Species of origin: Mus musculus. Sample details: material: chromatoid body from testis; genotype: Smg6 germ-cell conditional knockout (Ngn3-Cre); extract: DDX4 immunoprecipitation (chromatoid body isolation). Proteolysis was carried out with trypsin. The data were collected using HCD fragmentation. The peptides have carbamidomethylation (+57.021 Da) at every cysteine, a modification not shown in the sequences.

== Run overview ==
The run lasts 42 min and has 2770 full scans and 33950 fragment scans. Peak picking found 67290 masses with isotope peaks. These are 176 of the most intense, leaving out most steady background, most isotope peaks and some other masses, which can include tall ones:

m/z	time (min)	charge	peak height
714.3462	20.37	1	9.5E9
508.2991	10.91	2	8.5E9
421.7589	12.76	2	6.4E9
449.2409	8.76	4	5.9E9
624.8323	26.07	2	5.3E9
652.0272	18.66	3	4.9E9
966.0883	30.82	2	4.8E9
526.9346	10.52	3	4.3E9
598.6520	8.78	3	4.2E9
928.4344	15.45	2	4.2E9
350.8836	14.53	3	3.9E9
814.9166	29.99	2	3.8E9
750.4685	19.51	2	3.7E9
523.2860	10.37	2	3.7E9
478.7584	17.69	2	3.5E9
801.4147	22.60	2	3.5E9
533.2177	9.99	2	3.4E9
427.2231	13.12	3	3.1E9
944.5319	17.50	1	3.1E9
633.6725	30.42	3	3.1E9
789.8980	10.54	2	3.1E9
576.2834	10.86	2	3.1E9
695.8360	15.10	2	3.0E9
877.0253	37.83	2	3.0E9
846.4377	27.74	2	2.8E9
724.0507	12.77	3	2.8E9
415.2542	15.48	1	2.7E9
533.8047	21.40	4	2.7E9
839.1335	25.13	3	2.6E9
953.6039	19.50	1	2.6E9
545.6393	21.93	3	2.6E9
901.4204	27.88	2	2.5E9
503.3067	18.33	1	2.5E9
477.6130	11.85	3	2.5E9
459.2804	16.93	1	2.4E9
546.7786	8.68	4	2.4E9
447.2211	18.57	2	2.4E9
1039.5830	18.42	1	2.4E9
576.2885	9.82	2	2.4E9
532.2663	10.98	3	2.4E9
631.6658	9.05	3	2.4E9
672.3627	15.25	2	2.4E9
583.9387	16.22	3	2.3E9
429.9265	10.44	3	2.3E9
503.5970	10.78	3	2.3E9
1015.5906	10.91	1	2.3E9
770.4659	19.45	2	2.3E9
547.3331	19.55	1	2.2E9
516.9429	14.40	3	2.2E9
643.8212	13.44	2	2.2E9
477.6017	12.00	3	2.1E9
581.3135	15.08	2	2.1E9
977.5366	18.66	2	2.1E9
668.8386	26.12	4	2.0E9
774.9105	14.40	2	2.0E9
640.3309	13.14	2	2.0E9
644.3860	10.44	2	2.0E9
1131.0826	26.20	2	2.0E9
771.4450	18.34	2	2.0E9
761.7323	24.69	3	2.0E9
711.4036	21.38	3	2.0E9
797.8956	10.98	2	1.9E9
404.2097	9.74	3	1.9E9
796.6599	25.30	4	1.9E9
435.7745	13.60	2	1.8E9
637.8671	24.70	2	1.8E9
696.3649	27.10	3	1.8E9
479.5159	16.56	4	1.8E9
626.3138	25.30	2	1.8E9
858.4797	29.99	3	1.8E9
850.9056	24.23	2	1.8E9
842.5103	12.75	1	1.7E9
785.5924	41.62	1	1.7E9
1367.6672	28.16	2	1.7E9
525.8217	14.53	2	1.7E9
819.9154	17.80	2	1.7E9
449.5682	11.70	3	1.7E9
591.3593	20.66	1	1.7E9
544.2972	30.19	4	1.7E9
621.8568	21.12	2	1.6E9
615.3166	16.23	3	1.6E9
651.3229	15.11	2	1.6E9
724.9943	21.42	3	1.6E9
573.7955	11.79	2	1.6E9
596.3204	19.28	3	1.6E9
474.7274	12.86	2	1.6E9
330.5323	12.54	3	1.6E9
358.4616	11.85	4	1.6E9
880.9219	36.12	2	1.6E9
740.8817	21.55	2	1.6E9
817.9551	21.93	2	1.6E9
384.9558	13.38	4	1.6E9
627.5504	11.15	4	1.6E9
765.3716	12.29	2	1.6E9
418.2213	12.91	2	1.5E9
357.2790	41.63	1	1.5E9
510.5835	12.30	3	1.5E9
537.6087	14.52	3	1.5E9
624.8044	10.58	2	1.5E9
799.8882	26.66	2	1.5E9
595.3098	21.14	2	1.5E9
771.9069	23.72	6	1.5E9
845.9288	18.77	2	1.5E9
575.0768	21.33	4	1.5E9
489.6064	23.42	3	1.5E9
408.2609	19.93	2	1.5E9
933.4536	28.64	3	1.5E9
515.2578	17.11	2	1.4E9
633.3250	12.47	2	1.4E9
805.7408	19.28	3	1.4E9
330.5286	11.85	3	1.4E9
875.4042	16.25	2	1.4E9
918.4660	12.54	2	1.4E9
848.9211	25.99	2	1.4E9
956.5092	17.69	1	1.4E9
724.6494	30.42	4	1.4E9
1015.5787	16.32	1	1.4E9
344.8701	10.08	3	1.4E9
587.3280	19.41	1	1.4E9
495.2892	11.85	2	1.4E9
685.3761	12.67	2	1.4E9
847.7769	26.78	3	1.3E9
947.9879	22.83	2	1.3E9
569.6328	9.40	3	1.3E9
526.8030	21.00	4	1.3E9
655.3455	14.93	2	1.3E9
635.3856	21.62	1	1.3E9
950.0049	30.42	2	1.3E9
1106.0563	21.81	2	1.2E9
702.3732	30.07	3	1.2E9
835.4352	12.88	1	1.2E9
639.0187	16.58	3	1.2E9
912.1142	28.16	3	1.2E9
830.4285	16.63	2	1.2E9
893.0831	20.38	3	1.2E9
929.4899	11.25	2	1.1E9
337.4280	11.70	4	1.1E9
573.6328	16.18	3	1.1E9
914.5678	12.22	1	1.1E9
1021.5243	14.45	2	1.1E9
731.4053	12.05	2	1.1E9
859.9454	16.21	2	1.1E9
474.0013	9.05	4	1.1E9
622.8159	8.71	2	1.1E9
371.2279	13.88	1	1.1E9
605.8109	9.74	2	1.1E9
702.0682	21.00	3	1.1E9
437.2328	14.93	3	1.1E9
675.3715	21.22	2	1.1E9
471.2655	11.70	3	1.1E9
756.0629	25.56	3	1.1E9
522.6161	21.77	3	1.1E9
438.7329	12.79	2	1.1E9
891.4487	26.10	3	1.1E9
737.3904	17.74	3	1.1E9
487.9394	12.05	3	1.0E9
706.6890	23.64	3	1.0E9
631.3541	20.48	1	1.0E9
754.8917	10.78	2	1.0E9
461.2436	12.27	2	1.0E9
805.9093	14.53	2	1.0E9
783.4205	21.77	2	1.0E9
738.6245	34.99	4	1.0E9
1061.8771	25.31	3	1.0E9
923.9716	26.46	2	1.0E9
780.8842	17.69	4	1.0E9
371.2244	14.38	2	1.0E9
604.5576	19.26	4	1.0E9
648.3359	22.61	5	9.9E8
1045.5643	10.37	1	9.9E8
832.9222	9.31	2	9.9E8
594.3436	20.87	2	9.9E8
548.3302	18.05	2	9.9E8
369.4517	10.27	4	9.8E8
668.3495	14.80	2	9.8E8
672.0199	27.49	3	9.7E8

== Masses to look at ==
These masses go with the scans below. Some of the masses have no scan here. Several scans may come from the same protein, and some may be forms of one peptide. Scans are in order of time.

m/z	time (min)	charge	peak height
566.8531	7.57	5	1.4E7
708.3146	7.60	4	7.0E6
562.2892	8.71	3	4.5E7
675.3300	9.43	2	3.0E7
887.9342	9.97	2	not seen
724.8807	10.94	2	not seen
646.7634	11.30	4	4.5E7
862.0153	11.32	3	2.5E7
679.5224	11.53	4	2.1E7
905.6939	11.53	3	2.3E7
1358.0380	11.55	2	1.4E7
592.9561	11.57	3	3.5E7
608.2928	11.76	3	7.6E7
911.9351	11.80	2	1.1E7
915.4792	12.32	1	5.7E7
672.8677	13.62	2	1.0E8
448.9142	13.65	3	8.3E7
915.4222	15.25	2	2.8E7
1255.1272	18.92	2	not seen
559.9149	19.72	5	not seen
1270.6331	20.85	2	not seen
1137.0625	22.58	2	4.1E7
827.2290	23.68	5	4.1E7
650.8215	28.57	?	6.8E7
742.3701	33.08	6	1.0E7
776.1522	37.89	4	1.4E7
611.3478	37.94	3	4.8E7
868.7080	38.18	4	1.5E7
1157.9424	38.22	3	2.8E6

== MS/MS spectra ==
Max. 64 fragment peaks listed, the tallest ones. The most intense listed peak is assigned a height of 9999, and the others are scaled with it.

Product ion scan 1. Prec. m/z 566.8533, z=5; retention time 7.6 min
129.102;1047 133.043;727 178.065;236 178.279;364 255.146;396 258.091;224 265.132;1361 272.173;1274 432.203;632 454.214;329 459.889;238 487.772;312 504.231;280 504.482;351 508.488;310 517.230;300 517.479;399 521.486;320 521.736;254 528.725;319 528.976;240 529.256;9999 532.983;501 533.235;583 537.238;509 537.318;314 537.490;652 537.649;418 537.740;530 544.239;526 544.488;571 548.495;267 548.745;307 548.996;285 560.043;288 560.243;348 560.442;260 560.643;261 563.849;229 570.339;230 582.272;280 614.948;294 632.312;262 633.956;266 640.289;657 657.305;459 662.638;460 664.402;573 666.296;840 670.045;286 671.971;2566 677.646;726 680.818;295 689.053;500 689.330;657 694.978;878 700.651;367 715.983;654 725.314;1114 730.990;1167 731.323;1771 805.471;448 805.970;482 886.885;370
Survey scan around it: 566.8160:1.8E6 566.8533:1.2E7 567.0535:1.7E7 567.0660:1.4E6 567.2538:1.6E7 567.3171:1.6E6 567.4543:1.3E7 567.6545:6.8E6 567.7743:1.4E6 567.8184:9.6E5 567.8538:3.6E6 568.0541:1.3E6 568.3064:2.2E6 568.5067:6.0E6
Assignment: KLLCGHHKCENPCHAGNCQPCPR
Probability correct: 90%
Source protein: Nuclear transcription factor, X-box binding-like 1 (Nfxl1, E9Q8I7)
Fragment matches:
  133.04 imm. C(cam)
  255.15 y2-NH3
  258.09 PC internal
  265.13 y4 2+
  272.17 y2
  432.20 y3
  459.89 b11 3+
  487.77 b8 2+
  529.26 y4
  614.95 b15 3+
  632.31 b10 2+
  633.96 b16 3+
  640.29 y5-NH3
  671.97 b17 3+
  680.82 b11-NH3 2+
  689.33 b11 2+
  725.31 b18 3+

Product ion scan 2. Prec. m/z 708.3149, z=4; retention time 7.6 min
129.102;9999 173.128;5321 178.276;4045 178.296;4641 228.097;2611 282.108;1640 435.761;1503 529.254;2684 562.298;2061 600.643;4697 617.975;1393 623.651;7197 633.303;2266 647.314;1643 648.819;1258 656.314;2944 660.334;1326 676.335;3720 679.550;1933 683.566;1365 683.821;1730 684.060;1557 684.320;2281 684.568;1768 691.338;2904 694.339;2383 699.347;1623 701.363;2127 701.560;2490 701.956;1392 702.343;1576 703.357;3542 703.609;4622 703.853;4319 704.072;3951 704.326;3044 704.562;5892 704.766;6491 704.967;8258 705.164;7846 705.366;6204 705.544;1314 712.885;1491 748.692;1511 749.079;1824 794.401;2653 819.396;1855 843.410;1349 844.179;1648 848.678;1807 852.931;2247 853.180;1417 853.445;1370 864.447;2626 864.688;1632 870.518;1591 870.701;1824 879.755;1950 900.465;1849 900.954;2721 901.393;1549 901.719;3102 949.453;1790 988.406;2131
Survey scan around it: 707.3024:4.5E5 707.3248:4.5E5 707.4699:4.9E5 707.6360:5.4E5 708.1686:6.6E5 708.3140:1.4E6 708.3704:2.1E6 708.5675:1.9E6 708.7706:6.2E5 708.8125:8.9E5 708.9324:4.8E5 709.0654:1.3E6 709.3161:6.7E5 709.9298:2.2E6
Assignment: KLLCGHHKCENPCHAGNCQPCPR
Probability correct: 60%
Source protein: Nuclear transcription factor, X-box binding-like 1 (Nfxl1, E9Q8I7), if the peptide is right
Fragment matches:
  529.25 y4
  901.39 y22 3+
  901.72 y22 3+ isotope
  988.41 y8

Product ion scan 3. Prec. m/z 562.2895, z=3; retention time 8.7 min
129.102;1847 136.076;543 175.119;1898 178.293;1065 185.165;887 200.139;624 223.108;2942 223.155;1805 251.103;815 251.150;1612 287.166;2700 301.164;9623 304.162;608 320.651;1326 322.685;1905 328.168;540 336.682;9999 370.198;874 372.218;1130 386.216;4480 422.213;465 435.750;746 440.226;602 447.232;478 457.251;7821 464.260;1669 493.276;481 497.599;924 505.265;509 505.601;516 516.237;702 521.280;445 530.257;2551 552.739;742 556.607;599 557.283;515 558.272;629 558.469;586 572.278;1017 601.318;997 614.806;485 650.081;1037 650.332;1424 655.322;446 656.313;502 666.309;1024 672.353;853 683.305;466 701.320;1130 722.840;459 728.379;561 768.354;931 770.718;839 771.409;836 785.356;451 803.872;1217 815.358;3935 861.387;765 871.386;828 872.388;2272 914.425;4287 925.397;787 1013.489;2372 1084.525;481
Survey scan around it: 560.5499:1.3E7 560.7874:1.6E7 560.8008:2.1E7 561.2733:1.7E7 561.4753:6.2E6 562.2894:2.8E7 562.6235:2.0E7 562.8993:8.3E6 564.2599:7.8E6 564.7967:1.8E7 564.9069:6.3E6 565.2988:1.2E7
Assignment: HIVNHAVVNEDPNAR
Probability correct: 99%
Source protein: Kinesin family member 13B (Kif13b, A0A286YCV9)
Fragment matches:
  175.12 y1
  223.16 a2
  251.15 b2
  301.16 b5 2+
  328.17 b6-NH3 2+
  336.68 b6 2+
  386.22 b7 2+
  422.21 VNHA internal
  435.75 b8 2+
  440.23 y4-NH3
  447.23 b4-NH3
  457.25 y4
  464.26 b4
  556.61 prec-NH3 3+
  572.28 y5
  601.32 b5
  614.81 b11 2+
  655.32 b6-NH3
  672.35 b6
  683.31 y6-H2O
  701.32 y6
  815.36 y7
  914.43 y8
  1013.49 y9
  1084.53 y10

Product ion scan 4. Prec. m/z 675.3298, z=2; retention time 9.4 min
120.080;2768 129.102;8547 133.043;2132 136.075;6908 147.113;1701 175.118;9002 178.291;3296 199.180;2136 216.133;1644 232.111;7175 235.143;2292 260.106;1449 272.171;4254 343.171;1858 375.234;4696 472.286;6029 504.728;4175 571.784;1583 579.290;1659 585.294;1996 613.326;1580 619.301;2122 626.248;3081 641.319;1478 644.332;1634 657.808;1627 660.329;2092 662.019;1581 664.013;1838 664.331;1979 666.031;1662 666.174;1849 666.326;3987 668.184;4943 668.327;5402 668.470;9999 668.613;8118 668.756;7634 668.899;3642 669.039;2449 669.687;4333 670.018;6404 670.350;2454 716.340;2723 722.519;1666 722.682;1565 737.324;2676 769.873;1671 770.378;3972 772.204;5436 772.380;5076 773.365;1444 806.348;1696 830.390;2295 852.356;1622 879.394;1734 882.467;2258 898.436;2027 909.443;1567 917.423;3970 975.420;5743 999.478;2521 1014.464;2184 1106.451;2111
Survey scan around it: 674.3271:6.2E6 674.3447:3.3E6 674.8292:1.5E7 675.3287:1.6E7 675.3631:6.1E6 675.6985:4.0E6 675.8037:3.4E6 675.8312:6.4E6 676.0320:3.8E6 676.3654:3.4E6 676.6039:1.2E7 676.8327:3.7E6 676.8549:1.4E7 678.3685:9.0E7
Assignment: LLDRDSCDTVR
Probability correct: 99%
Source protein: Hsp70-binding protein 1 (Hspbp1, Q99P31)
Fragment matches:
  133.04 imm. C(cam)
  175.12 y1
  199.18 a2
  375.23 y3
  504.73 y8 2+
  613.33 b5
  666.33 prec-H2O 2+
  737.32 y6
  852.36 y7
  975.42 b8
  1106.45 y9-NH3

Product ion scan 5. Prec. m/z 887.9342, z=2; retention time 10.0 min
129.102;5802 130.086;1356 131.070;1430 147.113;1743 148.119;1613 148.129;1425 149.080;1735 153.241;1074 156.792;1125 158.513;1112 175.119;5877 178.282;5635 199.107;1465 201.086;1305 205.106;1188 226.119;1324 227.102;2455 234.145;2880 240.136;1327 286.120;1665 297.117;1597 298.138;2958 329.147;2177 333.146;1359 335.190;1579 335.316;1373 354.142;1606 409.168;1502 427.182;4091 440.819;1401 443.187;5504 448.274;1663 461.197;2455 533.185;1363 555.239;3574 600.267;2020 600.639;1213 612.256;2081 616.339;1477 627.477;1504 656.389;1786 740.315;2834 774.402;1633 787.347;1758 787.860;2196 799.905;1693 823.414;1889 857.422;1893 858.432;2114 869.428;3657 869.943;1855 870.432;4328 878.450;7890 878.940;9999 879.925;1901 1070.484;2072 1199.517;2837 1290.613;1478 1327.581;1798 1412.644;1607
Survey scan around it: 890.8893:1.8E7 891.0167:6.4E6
Assignment: DSERPQAASGAEQLTSK
Probability correct: 90%
Source protein: Centromere-associated protein E (Cenpe, Q6RT24)
Fragment matches:
  129.10 y1-H2O
  130.09 y1-NH3
  147.11 y1
  234.15 y2
  335.19 y3
  448.27 y4
  600.27 b12 2+
  878.94 prec-H2O 2+
  1070.48 b11
  1199.52 b12
  1327.58 b13

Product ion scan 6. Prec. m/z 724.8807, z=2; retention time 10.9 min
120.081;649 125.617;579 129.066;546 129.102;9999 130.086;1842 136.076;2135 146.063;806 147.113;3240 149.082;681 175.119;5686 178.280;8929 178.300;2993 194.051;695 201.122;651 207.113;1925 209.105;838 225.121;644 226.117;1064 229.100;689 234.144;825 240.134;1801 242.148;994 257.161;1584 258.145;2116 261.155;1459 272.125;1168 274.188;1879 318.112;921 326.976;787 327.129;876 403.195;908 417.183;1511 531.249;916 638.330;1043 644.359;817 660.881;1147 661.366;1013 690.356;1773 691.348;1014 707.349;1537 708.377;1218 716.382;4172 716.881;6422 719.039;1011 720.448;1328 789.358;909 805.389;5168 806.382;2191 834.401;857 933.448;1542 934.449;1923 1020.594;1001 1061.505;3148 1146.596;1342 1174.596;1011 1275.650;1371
Assignment: RQEYLDQQLQK
Probability correct: 85%
Source protein: Kinesin family member 13B (Kif13b, A0A286YCV9)
Fragment matches:
  129.10 y1-H2O
  130.09 y1-NH3
  136.08 imm. Y
  147.11 y1
  257.16 y2-H2O
  258.15 y2-NH3
  403.20 b6 2+
  531.25 b8 2+
  690.36 b5
  805.39 b6
  933.45 b7
  1061.51 b8
  1146.60 y9-H2O
  1174.60 b9

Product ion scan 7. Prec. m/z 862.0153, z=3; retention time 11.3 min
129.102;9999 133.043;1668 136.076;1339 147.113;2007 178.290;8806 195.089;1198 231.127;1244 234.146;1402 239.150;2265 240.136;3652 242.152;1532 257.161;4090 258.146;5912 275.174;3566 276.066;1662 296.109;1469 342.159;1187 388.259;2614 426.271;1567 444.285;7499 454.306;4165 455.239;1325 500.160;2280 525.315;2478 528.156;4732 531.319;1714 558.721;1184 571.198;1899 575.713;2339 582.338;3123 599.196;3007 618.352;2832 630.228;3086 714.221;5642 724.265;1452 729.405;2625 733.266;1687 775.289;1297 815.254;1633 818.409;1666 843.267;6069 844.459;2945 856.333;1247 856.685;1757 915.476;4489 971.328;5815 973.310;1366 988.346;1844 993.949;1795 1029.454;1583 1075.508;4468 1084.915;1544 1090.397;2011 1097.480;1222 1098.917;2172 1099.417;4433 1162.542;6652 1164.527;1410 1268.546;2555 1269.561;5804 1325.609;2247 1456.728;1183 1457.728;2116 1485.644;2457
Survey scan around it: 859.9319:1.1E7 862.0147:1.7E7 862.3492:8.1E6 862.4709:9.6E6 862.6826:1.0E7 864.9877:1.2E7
Assignment: DCDHADEQKCYSCGEFGHIQK
Probability correct: 99%
Source protein: CCHC-type zinc finger nucleic acid binding protein (Cnbp, P53996)
Fragment matches:
  129.10 y1-H2O
  133.04 imm. C(cam)
  136.08 imm. Y
  147.11 y1
  195.09 GH internal
  242.15 IQ internal
  257.16 y2-H2O
  258.15 y2-NH3
  275.17 y2
  276.07 b2
  342.16 FGH internal
  388.26 y3
  500.16 a4
  525.32 y4
  528.16 b4
  571.20 a5
  582.34 y5
  599.20 b5
  630.23 b10 2+
  714.22 b6
  729.41 y6
  843.27 b7
  856.33 prec-NH3 3+
  915.48 y8
  971.33 b8
  1075.51 y9
  1090.40 b18-NH3 2+
  1097.48 y18 2+
  1098.92 b18 2+
  1099.42 b9
  1162.54 y10
  1325.61 y11
  1485.64 y12

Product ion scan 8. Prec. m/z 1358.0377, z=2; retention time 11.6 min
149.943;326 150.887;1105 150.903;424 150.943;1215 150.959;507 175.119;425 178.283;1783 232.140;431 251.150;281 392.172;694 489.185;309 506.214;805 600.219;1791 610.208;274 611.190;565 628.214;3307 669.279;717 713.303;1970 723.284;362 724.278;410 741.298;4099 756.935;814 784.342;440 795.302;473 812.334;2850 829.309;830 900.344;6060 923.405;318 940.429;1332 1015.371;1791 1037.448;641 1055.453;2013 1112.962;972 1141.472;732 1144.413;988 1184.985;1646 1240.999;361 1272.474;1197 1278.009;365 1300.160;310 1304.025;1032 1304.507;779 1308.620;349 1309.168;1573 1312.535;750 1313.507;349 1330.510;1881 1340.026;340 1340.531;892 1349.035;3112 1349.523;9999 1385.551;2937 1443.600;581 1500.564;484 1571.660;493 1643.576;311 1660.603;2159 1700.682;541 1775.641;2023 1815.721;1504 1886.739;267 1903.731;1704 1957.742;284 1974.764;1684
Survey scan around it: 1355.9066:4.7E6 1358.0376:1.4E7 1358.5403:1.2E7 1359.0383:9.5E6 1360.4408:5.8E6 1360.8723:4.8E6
Assignment: CGESGHLAKDCDLQEDACYNCGR
Probability correct: 99%
Source protein: a variant or close relative of CCHC-type zinc finger nucleic acid binding protein (Cnbp, P53996)
Fragment matches:
  175.12 y1
  232.14 y2
  251.15 HL internal
  392.17 y3
  489.19 y4-NH3
  506.21 y4
  600.22 a6
  610.21 b6-H2O
  628.21 b6
  669.28 y5
  713.30 b13-H2O 2+
  723.28 b7-H2O
  741.30 b7
  784.34 a8
  812.33 b8
  829.31 y6
  900.34 y7
  923.41 b9-NH3
  940.43 b9
  1015.37 y8
  1037.45 b10-H2O
  1055.45 b10
  1112.96 y18 2+
  1141.47 y19 2+
  1144.41 y9
  1184.99 y20 2+
  1241.00 y21-NH3 2+
  1272.47 y10
  1278.01 y22 2+
  1330.51 b12
  1349.04 prec-H2O 2+
  1349.52 prec-NH3 2+
  1385.55 y11
  1443.60 b13
  1500.56 y12
  1571.66 b14
  1643.58 y13-NH3
  1660.60 y13
  1700.68 b15
  1775.64 y14
  1815.72 b16
  1886.74 b17
  1903.73 y15
  1957.74 y16-NH3
  1974.76 y16

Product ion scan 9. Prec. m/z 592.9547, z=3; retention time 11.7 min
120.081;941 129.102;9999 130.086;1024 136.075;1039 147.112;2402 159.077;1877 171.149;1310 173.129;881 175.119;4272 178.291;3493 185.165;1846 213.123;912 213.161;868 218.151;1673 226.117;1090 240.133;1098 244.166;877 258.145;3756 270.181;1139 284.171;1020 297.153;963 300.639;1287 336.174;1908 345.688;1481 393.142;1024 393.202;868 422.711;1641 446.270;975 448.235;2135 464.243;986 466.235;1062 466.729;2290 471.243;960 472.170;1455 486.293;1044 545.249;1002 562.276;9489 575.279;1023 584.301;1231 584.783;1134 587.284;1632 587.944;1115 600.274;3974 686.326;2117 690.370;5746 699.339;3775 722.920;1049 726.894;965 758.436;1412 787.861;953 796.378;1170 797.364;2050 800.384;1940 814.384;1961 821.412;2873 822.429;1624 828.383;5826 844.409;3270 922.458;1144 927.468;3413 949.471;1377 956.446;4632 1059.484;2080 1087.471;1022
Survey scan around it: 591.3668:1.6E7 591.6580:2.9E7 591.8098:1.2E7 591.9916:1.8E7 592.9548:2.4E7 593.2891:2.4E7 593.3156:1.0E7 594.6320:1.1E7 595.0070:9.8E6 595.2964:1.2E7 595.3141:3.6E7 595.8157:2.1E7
Assignment: GQREEVEQMKNCLR
Probability correct: 99%
Source protein: Hsp70-binding protein 1 (Hspbp1, Q99P31)
Fragment matches:
  175.12 y1
  300.64 b5 2+
  345.69 y5 2+
  448.24 y3
  466.73 y7-NH3 2+
  545.25 y4-NH3
  562.28 y4
  587.28 prec-NH3 3+
  600.27 b5
  690.37 y5
  699.34 b6
  787.86 y12-NH3 2+
  796.38 y12 2+
  800.38 a7
  821.41 y6
  828.38 b7
  949.47 y7
  956.45 b8
  1059.48 a9
  1087.47 b9

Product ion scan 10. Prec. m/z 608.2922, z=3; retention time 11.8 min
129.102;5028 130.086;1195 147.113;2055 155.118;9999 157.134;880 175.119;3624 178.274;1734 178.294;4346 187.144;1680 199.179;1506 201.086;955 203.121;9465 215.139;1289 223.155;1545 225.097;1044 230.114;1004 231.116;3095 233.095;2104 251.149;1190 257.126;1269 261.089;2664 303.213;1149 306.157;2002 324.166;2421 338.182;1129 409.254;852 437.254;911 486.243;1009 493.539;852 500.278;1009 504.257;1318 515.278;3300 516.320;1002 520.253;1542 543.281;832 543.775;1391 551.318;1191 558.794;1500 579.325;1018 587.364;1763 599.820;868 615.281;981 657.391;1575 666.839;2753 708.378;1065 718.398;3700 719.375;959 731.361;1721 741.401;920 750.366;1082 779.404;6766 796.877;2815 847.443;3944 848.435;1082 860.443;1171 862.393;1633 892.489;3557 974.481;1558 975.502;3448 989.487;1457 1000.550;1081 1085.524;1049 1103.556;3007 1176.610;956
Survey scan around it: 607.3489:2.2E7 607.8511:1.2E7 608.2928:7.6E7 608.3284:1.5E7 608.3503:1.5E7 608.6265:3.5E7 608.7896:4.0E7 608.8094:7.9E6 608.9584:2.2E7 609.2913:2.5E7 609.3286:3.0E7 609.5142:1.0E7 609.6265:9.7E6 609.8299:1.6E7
Assignment: VMMETQQQEMANVRK
Probability correct: 99%
Source protein: Synaptonemal complex protein 3 (Sycp3, P70281)
Fragment matches:
  129.10 y1-H2O
  130.09 y1-NH3
  147.11 y1
  203.12 a2
  231.12 b2
  303.21 y2
  516.32 y4
  543.28 y9-H2O 2+
  543.78 y9-NH3 2+
  587.36 y5
  666.84 y11 2+
  718.40 y6
  731.36 y12 2+
  796.88 y13 2+
  847.44 y7
  862.39 y14 2+
  975.50 y8
  1103.56 y9

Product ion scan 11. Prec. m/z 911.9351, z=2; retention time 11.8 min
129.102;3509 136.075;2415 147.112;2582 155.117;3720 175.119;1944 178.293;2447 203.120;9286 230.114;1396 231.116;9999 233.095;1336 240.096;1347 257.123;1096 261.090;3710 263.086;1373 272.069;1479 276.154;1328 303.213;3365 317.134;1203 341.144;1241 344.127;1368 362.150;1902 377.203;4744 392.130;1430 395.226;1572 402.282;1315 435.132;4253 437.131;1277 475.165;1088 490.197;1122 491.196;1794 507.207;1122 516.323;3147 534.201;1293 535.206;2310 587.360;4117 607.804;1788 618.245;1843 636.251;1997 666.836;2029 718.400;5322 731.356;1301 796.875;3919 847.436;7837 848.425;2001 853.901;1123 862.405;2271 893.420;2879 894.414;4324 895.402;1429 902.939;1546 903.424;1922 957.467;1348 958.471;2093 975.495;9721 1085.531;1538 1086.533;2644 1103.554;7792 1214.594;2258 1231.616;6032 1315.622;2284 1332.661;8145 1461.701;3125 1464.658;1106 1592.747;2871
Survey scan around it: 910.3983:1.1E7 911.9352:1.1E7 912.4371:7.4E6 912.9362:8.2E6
Same neutral mass as scan 10, in a different charge state and at about the same time. Shared peaks include scan 10's y5, y6, y7, y8, y9, y11 2+, y12 2+ and y13 2+.
Assignment: VMMETQQQEMANVRK
Probability correct: 99%
Source protein: Synaptonemal complex protein 3 (Sycp3, P70281)
Fragment matches:
  129.10 y1-H2O
  147.11 y1
  203.12 a2
  230.11 TQ internal
  231.12 b2
  233.10 ME-CO internal
  257.12 QQ internal
  261.09 ME internal
  263.09 MM internal
  303.21 y2
  392.13 MME internal
  402.28 y3
  490.20 METQ internal
  491.20 b4
  516.32 y4
  587.36 y5
  607.80 y10-NH3 2+
  666.84 y11 2+
  718.40 y6
  731.36 y12 2+
  796.88 y13 2+
  847.44 y7
  903.42 prec-NH3 2+
  958.47 y8-NH3
  975.50 y8
  1086.53 y9-NH3
  1103.55 y9
  1214.59 y10-NH3
  1231.62 y10
  1332.66 y11
  1461.70 y12
  1592.75 y13

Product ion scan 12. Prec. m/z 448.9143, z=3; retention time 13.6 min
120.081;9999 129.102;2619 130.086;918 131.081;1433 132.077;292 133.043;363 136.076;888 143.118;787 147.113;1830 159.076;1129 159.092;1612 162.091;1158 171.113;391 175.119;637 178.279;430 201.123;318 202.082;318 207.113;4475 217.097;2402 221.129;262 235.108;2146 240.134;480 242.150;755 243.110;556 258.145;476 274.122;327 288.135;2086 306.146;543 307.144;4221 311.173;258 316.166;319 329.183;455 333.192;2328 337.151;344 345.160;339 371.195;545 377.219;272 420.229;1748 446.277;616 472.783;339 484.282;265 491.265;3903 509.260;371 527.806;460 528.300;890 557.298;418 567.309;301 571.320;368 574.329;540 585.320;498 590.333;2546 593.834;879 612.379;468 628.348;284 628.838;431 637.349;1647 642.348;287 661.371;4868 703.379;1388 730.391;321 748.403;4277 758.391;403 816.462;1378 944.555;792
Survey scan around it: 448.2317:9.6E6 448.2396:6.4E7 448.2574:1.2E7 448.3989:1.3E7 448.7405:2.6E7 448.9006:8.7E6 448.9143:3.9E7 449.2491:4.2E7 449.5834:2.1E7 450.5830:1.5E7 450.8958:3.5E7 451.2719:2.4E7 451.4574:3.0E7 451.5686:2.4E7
Assignment: ASNQKIEQIWK
Probability correct: 99%
Source protein: Synaptonemal complex protein 3 (Sycp3, P70281)
Fragment matches:
  129.10 y1-H2O
  130.09 y1-NH3
  131.08 a2
  147.11 y1
  159.08 b2
  159.09 imm. W
  316.17 y2-NH3
  333.19 y2
  371.20 IEQ internal
  446.28 y3
  472.78 y7 2+
  527.81 y8-H2O 2+
  528.30 y8-NH3 2+
  574.33 y4
  585.32 y9-NH3 2+
  593.83 y9 2+
  628.35 y10-H2O 2+
  628.84 y10-NH3 2+
  637.35 y10 2+
  703.38 y5
  816.46 y6
  944.56 y7
Likely co-fragmented peptide: FSAVALCK [z=2] - b2 235.11, b3 306.15, y2 307.14, y3 420.23, y4 491.27, y5 590.33, y6 661.37, y7 748.40

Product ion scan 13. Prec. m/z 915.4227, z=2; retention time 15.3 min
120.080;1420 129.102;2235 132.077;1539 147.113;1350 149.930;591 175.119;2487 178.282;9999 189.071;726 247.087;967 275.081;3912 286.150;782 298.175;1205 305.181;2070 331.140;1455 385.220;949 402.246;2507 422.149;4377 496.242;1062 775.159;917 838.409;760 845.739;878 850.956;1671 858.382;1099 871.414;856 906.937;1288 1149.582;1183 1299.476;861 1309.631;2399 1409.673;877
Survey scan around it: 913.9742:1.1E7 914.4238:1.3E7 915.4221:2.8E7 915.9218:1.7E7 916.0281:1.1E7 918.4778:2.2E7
Assignment: NCFVCTNCKDIIGTK
Probability correct: 99%
Source protein: Four and a half LIM domains 4 (Fhl4, Q8CDC8)
Fragment matches:
  120.08 imm. F
  129.10 y1-H2O
  147.11 y1
  247.09 a2
  275.08 b2
  305.18 y3
  422.15 b3
  1149.58 y10
  1309.63 y11

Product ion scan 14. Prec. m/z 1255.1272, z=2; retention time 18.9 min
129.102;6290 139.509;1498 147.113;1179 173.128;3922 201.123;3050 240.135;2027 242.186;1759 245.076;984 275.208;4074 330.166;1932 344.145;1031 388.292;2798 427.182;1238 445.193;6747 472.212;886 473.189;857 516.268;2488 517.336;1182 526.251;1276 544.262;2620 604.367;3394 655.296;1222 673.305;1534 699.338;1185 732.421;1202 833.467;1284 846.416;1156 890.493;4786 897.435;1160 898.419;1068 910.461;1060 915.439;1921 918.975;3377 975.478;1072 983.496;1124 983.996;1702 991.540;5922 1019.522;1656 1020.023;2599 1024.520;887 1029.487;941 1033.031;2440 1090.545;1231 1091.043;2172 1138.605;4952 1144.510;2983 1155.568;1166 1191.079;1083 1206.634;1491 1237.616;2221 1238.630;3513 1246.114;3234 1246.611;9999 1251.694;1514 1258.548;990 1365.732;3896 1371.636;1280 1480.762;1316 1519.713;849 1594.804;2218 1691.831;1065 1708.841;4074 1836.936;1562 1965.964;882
Assignment: SLEDVEKNNDNLFTGTQSELKK
Probability correct: 99%
Source protein: Synaptonemal complex protein 3 (Sycp3, P70281)
Fragment matches:
  129.10 y1-H2O
  147.11 y1
  173.13 a2
  201.12 b2
  242.19 LK internal
  245.08 ED internal
  275.21 y2
  330.17 b3
  344.15 EDV internal
  388.29 y3
  427.18 b4-H2O
  445.19 b4
  472.21 KNND internal
  473.19 EDVE internal
  516.27 a5
  517.34 y4
  526.25 b5-H2O
  544.26 b5
  604.37 y5
  655.30 b6-H2O
  673.31 b6
  732.42 y6
  833.47 y7
  846.42 y15-NH3 2+
  890.49 y8
  897.44 b8-H2O
  898.42 b8-NH3
  910.46 y16-NH3 2+
  915.44 b8
  918.98 y16 2+
  983.50 y17 2+
  984.00 y17 2+ isotope
  991.54 y9
  1024.52 y18-NH3 2+
  1029.49 b9
  1033.03 y18 2+
  1090.55 y19 2+
  1091.04 y19 2+ isotope
  1138.61 y10
  1144.51 b10
  1246.11 prec-H2O 2+
  1246.61 prec-NH3 2+
  1251.69 y11
  1258.55 b11
  1365.73 y12
  1371.64 b12
  1480.76 y13
  1594.80 y14
  1691.83 y15-NH3
  1708.84 y15
  1836.94 y16

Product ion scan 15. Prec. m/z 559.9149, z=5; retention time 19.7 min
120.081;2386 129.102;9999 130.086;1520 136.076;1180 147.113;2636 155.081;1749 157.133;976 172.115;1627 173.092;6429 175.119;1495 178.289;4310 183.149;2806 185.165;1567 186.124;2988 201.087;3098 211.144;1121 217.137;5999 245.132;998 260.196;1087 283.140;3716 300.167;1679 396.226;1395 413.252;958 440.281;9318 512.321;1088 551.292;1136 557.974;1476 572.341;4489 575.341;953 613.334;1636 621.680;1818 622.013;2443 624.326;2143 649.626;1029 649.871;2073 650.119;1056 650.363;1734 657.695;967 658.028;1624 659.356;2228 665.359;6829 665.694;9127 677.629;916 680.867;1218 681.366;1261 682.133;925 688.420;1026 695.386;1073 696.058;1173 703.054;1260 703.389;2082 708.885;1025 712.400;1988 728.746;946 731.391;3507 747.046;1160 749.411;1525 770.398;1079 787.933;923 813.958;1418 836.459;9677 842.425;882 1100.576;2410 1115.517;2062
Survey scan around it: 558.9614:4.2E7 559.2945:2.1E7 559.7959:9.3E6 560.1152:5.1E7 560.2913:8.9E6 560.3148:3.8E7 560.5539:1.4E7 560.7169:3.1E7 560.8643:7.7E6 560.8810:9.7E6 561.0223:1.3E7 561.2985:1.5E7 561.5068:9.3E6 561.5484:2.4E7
Assignment: AENGKLVINGKPITIFQERDPTNIK
Probability correct: 99%
Source protein: Glyceraldehyde-3-phosphate dehydrogenase (Gapdh, P16858)
Fragment matches:
  120.08 imm. F
  129.10 y1-H2O
  130.09 y1-NH3
  147.11 y1
  173.09 a2
  201.09 b2
  260.20 y2
  300.17 NGK internal
  413.25 b8 2+
  557.97 y14 3+
  572.34 y5
  613.33 b6
  624.33 y10 2+
  657.70 y17 3+
  658.03 y17 3+ isotope
  680.87 y11 2+
  681.37 y11 2+ isotope
  695.39 y18 3+
  712.40 b7
  731.39 y12 2+
  787.93 y13 2+
  836.46 y14 2+
  1100.58 y9

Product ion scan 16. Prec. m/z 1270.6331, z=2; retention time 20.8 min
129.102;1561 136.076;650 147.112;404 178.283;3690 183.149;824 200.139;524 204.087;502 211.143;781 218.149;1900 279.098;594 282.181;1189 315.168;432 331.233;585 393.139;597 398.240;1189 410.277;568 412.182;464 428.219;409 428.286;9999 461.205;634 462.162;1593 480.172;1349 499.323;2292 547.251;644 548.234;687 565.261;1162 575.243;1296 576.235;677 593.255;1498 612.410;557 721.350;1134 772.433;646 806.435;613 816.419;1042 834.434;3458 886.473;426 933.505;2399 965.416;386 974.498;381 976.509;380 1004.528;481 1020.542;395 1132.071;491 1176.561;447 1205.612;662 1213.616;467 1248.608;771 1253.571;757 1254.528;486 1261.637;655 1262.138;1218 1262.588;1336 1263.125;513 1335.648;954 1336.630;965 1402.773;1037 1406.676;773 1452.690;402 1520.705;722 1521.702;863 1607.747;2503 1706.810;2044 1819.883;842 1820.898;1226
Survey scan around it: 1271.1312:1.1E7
Assignment: YDNSLKIVSNASCTTNCLAPLAK
Probability correct: 99%
Source protein: Glyceraldehyde-3-phosphate dehydrogenase (Gapdh, P16858)
Fragment matches:
  129.10 y1-H2O
  136.08 imm. Y
  147.11 y1
  183.15 PL-CO internal
  200.14 y2-H2O
  211.14 PL internal
  218.15 y2
  279.10 b2
  282.18 LAP internal
  315.17 NSL internal
  331.23 y3
  393.14 b3
  410.28 y4-H2O
  428.29 y4
  462.16 b4-H2O
  480.17 b4
  499.32 y5
  565.26 a5
  575.24 b5-H2O
  576.24 b5-NH3
  593.26 b5
  612.41 y6
  721.35 b6
  772.43 y7
  806.44 a7
  816.42 b7-H2O
  834.43 b7
  886.47 y8
  933.51 b8
  974.50 y18 2+
  1020.54 b9
  1205.61 b11
  1248.61 y11
  1261.64 prec-H2O 2+
  1262.14 prec-H2O 2+ isotope
  1335.65 y12
  1406.68 y13
  1452.69 b13
  1520.71 y14
  1521.70 y14 isotope
  1607.75 y15
  1706.81 y16
  1819.88 y17
  1820.90 y17 isotope

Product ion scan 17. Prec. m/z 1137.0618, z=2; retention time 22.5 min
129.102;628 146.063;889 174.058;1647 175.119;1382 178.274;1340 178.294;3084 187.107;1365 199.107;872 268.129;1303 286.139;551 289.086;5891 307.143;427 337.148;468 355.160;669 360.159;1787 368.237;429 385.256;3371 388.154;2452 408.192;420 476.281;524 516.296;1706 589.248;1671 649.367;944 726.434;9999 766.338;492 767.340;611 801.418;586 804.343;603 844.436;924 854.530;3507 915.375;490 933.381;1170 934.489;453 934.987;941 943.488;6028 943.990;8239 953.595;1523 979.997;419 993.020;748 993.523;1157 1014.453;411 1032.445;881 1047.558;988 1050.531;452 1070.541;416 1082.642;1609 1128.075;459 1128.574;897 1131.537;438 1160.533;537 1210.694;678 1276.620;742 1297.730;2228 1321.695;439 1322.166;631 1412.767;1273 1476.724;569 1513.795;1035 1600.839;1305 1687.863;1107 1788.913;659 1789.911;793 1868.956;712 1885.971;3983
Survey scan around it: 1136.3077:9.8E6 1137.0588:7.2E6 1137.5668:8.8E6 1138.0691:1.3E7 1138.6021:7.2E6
Assignment: (+42.01)-MDVPTSSTDSQEVKPIMPIR
Probability correct: 99%
Source protein: Testis-specific gene A8 protein (Tsga8, Q9JJL0)
Fragment matches:
  146.06 a1
  174.06 b1
  175.12 y1
  199.11 PT internal
  268.13 PTS-H2O internal
  286.14 PTS internal
  289.09 b2
  360.16 a3
  385.26 y3
  388.15 b3
  516.30 y4
  589.25 PTSSTD internal
  649.37 y11 2+
  726.43 y6
  844.44 y15 2+
  854.53 y7
  934.49 y17-H2O 2+
  934.99 y17-H2O 2+ isotope
  943.49 y17 2+
  943.99 y17 2+ isotope
  953.60 y8
  993.02 y18 2+
  993.52 y18 2+ isotope
  1050.53 y19 2+
  1082.64 y9
  1210.69 y10
  1297.73 y11
  1412.77 y12
  1513.80 y13
  1600.84 y14
  1687.86 y15
  1788.91 y16
  1789.91 y16 isotope
  1868.96 y17-NH3
  1885.97 y17

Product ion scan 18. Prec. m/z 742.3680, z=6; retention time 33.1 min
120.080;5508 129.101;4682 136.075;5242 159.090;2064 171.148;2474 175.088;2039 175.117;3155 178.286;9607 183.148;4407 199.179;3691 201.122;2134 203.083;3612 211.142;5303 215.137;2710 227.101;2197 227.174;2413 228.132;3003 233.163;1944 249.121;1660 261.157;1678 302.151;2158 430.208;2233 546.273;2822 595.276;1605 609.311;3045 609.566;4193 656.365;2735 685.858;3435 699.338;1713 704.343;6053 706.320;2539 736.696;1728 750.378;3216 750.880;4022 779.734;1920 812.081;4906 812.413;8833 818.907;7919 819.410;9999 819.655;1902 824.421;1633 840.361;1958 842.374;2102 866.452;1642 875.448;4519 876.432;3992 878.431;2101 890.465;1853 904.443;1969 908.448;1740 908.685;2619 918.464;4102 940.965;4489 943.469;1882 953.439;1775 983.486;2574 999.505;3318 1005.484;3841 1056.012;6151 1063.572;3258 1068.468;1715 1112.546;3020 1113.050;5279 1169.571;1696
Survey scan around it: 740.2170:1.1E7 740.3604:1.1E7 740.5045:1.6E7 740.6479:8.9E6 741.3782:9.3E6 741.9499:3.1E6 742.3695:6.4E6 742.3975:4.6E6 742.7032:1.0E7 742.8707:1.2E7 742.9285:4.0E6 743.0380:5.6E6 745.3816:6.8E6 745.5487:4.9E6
Assignment: MAVQFELEDLNMRPDPEPLLTEMIHEAAFRENTVGLHR
Probability correct: 90%
Source protein: Mitochondrial-processing peptidase subunit alpha (Pmpca, Q9DC61)
Fragment matches:
  120.08 imm. F
  175.09 a2
  175.12 y1
  183.15 PL-CO internal
  199.18 LL-CO internal
  201.12 TV internal
  203.08 b2
  211.14 PL internal
  215.14 LT internal
  227.10 PE internal
  227.17 LL internal
  228.13 y6 3+
  302.15 b3
  430.21 b4
  546.27 y14 3+
  685.86 y12 2+
  704.34 y18 3+
  706.32 b6
  750.38 y13 2+
  750.88 y13 2+ isotope
  779.73 y20 3+
  812.08 y21 3+
  812.41 y21 3+ isotope
  818.91 y14 2+
  819.41 b7
  866.45 y15-H2O 2+
  875.45 y15 2+
  908.45 y8-NH3
  940.97 y16 2+
  1005.48 y17 2+
  1056.01 y18 2+
  1063.57 y9-H2O
  1112.55 y19 2+
  1113.05 y19 2+ isotope

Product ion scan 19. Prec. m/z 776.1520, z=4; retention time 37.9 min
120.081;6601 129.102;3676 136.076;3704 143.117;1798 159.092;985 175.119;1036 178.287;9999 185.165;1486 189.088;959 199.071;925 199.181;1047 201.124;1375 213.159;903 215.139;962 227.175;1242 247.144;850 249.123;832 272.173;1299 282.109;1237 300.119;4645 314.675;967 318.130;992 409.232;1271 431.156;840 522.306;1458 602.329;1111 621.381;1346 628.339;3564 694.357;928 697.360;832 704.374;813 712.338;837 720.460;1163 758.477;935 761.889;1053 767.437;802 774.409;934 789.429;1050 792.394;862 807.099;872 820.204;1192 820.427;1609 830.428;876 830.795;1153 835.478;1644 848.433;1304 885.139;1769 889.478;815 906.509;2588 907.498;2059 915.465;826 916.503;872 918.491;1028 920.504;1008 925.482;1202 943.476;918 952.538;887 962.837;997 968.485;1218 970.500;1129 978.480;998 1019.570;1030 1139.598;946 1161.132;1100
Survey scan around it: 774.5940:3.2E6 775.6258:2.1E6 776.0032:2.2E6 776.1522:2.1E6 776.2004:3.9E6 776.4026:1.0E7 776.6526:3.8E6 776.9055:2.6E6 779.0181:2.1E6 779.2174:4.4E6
Assignment: DTTMYAVSADSKGLDTVVDLLADVVLHPR
Probability correct: 90%
Source protein: Mitochondrial-processing peptidase subunit alpha (Pmpca, Q9DC61)
Fragment matches:
  136.08 imm. Y
  175.12 y1
  189.09 a2
  199.07 b2-H2O
  272.17 y2
  300.12 b3-H2O
  318.13 b3
  409.23 y3
  431.16 b4-H2O
  522.31 y4
  621.38 y5
  712.34 b14-NH3 2+
  720.46 y6
  807.10 y23 3+
  830.80 y24 3+
  835.48 y7
  885.14 y25 3+
  889.48 y8-NH3
  906.51 y8
  907.50 y17-H2O 2+
  916.50 y17 2+

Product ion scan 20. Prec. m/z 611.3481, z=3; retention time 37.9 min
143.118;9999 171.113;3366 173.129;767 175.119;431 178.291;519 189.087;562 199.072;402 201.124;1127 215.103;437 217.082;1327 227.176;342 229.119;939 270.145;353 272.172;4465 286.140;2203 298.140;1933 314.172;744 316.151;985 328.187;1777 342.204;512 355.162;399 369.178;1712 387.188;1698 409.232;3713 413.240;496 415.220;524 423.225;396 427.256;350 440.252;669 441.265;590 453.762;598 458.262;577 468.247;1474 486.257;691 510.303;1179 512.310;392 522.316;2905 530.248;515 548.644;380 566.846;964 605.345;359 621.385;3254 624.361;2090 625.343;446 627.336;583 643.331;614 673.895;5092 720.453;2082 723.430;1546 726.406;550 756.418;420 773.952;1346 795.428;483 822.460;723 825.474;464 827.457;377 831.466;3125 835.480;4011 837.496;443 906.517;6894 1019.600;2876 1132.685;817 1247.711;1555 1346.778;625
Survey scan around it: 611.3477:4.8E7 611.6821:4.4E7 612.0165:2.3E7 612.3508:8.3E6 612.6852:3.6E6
Compared with scan 19, the neutral mass is about 1269.56 Da lighter. Shared peaks include scan 19's y1, y2, y3, y4, y5, y6, y7 and y8.
Assignment: GLDTVVDLLADVVLHPR
Probability correct: 99%
Source protein: Mitochondrial-processing peptidase subunit alpha (Pmpca, Q9DC61)
Fragment matches:
  143.12 a2
  171.11 b2
  173.13 TV-CO internal
  175.12 y1
  189.09 DT-CO internal
  199.07 DT-H2O internal
  201.12 TV internal
  215.10 VD internal
  217.08 DT internal
  227.18 LL internal
  229.12 LD internal
  272.17 y2
  286.14 b3
  298.14 DTV-H2O internal
  314.17 VVD internal
  316.15 DTV internal
  328.19 VDL internal
  342.20 DLL internal
  369.18 b4-H2O
  387.19 b4
  409.23 y3
  413.24 DLLA internal
  415.22 DTVV internal
  427.26 VVDL internal
  453.76 y8 2+
  458.26 a5
  468.25 b5-H2O
  486.26 b5
  510.30 y9 2+
  522.32 y4
  566.85 y10 2+
  605.35 prec-H2O 3+
  621.39 y5
  624.36 y11 2+
  673.90 y12 2+
  720.45 y6
  723.43 y13 2+
  773.95 y14 2+
  795.43 b8-H2O
  822.46 y15-H2O 2+
  831.47 y15 2+
  835.48 y7
  906.52 y8
  1019.60 y9
  1132.69 y10
  1247.71 y11
  1346.78 y12

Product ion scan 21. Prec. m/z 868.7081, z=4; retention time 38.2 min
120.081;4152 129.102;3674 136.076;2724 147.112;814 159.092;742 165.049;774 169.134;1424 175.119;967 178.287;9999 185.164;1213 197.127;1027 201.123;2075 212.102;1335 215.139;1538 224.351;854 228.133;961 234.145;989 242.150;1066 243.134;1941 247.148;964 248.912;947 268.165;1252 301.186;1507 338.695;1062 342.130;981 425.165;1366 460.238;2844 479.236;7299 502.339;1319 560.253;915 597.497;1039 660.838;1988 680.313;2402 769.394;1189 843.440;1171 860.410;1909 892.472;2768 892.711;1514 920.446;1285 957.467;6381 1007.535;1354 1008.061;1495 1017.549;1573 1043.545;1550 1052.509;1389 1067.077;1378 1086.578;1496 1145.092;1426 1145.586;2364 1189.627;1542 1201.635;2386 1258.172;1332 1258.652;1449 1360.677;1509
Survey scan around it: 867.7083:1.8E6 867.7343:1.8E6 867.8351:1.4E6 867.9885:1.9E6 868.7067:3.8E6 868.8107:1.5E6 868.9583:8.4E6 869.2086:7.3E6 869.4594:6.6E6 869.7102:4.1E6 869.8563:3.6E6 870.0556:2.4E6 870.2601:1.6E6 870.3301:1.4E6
Assignment: IETELRDICNDVLSLLEKFLIPNASQPESK
Probability correct: 90%
Source protein: 14-3-3 protein zeta/delta (Ywhaz, P63101)
Fragment matches:
  120.08 imm. F
  129.10 y1-H2O
  147.11 y1
  215.14 a2
  234.15 y2
  243.13 b2
  460.24 y4
  479.24 y9 2+
  502.34 KFLI internal
  680.31 b11 2+
  860.41 y8
  957.47 y9
  1043.55 y27 3+
  1145.09 b19 2+
  1145.59 b19 2+ isotope
  1201.64 b20 2+
  1258.17 b21 2+

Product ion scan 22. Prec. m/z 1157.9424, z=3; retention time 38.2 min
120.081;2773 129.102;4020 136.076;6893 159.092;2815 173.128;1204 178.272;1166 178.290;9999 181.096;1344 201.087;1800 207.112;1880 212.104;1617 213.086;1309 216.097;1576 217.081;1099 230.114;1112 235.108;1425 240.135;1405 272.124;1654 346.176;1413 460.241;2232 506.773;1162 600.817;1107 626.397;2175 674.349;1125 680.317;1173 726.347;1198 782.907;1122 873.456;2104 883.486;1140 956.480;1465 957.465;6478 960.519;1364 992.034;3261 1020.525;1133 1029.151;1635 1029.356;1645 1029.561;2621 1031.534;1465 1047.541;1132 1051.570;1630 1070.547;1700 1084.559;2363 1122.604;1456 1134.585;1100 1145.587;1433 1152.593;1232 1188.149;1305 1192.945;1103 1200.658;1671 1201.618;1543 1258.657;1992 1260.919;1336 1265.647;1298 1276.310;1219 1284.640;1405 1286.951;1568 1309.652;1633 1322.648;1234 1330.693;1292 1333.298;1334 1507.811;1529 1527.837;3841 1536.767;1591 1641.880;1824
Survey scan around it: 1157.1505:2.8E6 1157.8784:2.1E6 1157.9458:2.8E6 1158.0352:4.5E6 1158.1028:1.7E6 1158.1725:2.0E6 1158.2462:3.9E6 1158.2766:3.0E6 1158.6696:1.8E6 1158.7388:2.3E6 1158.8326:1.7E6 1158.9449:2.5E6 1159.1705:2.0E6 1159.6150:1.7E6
The same neutral mass as scan 21, in a different charge state and at about the same time. The peaks in common include that scan's b11 2+, b20 2+, y4 and y9.
Assignment: IETELRDICNDVLSLLEKFLIPNASQPESK
Probability correct: 60%
Source protein: 14-3-3 protein zeta/delta (Ywhaz, P63101), if the peptide is right
Fragment matches:
  120.08 imm. F
  129.10 y1-H2O
  460.24 y4
  680.32 b11 2+
  957.47 y9
  1070.55 y10
  1201.62 b20 2+
  1330.69 y12

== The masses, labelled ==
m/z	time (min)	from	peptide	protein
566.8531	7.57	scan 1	KLLCGHHKCENPCHAGNCQPCPR	Nfxl1
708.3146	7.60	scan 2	KLLCGHHKCENPCHAGNCQPCPR (uncertain)	Nfxl1, if the peptide is right
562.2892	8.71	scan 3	HIVNHAVVNEDPNAR	Kif13b
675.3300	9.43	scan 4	LLDRDSCDTVR	Hspbp1
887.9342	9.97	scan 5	DSERPQAASGAEQLTSK	Cenpe
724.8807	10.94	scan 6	RQEYLDQQLQK	Kif13b
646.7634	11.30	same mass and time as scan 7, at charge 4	DCDHADEQKCYSCGEFGHIQK	Cnbp
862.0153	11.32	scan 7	DCDHADEQKCYSCGEFGHIQK	Cnbp
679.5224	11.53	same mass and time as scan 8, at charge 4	CGESGHLAKDCDLQEDACYNCGR	a variant or close relative of Cnbp
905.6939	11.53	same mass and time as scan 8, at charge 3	CGESGHLAKDCDLQEDACYNCGR	a variant or close relative of Cnbp
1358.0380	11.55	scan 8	CGESGHLAKDCDLQEDACYNCGR	a variant or close relative of Cnbp
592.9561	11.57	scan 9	GQREEVEQMKNCLR	Hspbp1
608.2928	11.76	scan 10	VMMETQQQEMANVRK	Sycp3
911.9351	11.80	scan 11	VMMETQQQEMANVRK	Sycp3
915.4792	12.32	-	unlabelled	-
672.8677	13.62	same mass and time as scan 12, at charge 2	ASNQKIEQIWK	Sycp3
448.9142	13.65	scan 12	ASNQKIEQIWK	Sycp3
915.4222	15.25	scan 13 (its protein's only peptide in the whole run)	NCFVCTNCKDIIGTK	Fhl4 (rests on one peptide)
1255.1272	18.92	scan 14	SLEDVEKNNDNLFTGTQSELKK	Sycp3
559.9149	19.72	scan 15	AENGKLVINGKPITIFQERDPTNIK	Gapdh
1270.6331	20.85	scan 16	YDNSLKIVSNASCTTNCLAPLAK	Gapdh
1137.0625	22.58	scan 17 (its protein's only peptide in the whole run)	(+42.01)-MDVPTSSTDSQEVKPIMPIR	Tsga8 (rests on one peptide)
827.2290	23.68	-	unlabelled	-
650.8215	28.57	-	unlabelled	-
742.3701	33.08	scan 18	MAVQFELEDLNMRPDPEPLLTEMIHEAAFRENTVGLHR	Pmpca
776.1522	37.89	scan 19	DTTMYAVSADSKGLDTVVDLLADVVLHPR	Pmpca
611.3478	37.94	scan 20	GLDTVVDLLADVVLHPR	Pmpca
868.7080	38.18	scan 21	IETELRDICNDVLSLLEKFLIPNASQPESK	Ywhaz
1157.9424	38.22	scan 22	IETELRDICNDVLSLLEKFLIPNASQPESK (uncertain)	Ywhaz, if the peptide is right

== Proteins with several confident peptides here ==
- Scans 3 and 6: 2 peptides of Kinesin family member 13B (Kif13b, A0A286YCV9). These scans cover residues 352-366 and 1102-1112 of its 1847 residues.
- Scans 4 and 9: 2 peptides of Hsp70-binding protein 1 (Hspbp1, Q99P31). These scans cover residues 83-96 and 193-203 of its 357 residues.
- Scans 7 and 8: 2 peptides of CCHC-type zinc finger nucleic acid binding protein (Cnbp, P53996) or of its close relatives.
- Scans 10, 11, 12 and 14: 3 peptides of Synaptonemal complex protein 3 (Sycp3, P70281). These scans cover residues 120-130, 203-224 and 233-247 of its 254 residues.
- Scans 15 and 16: 2 peptides of Glyceraldehyde-3-phosphate dehydrogenase (Gapdh, P16858). These scans cover residues 60-84 and 138-160 of its 333 residues.
- Scans 18, 19 and 20: 3 peptides of Mitochondrial-processing peptidase subunit alpha (Pmpca, Q9DC61). These scans cover residues 146-174 and 185-222 of its 524 residues.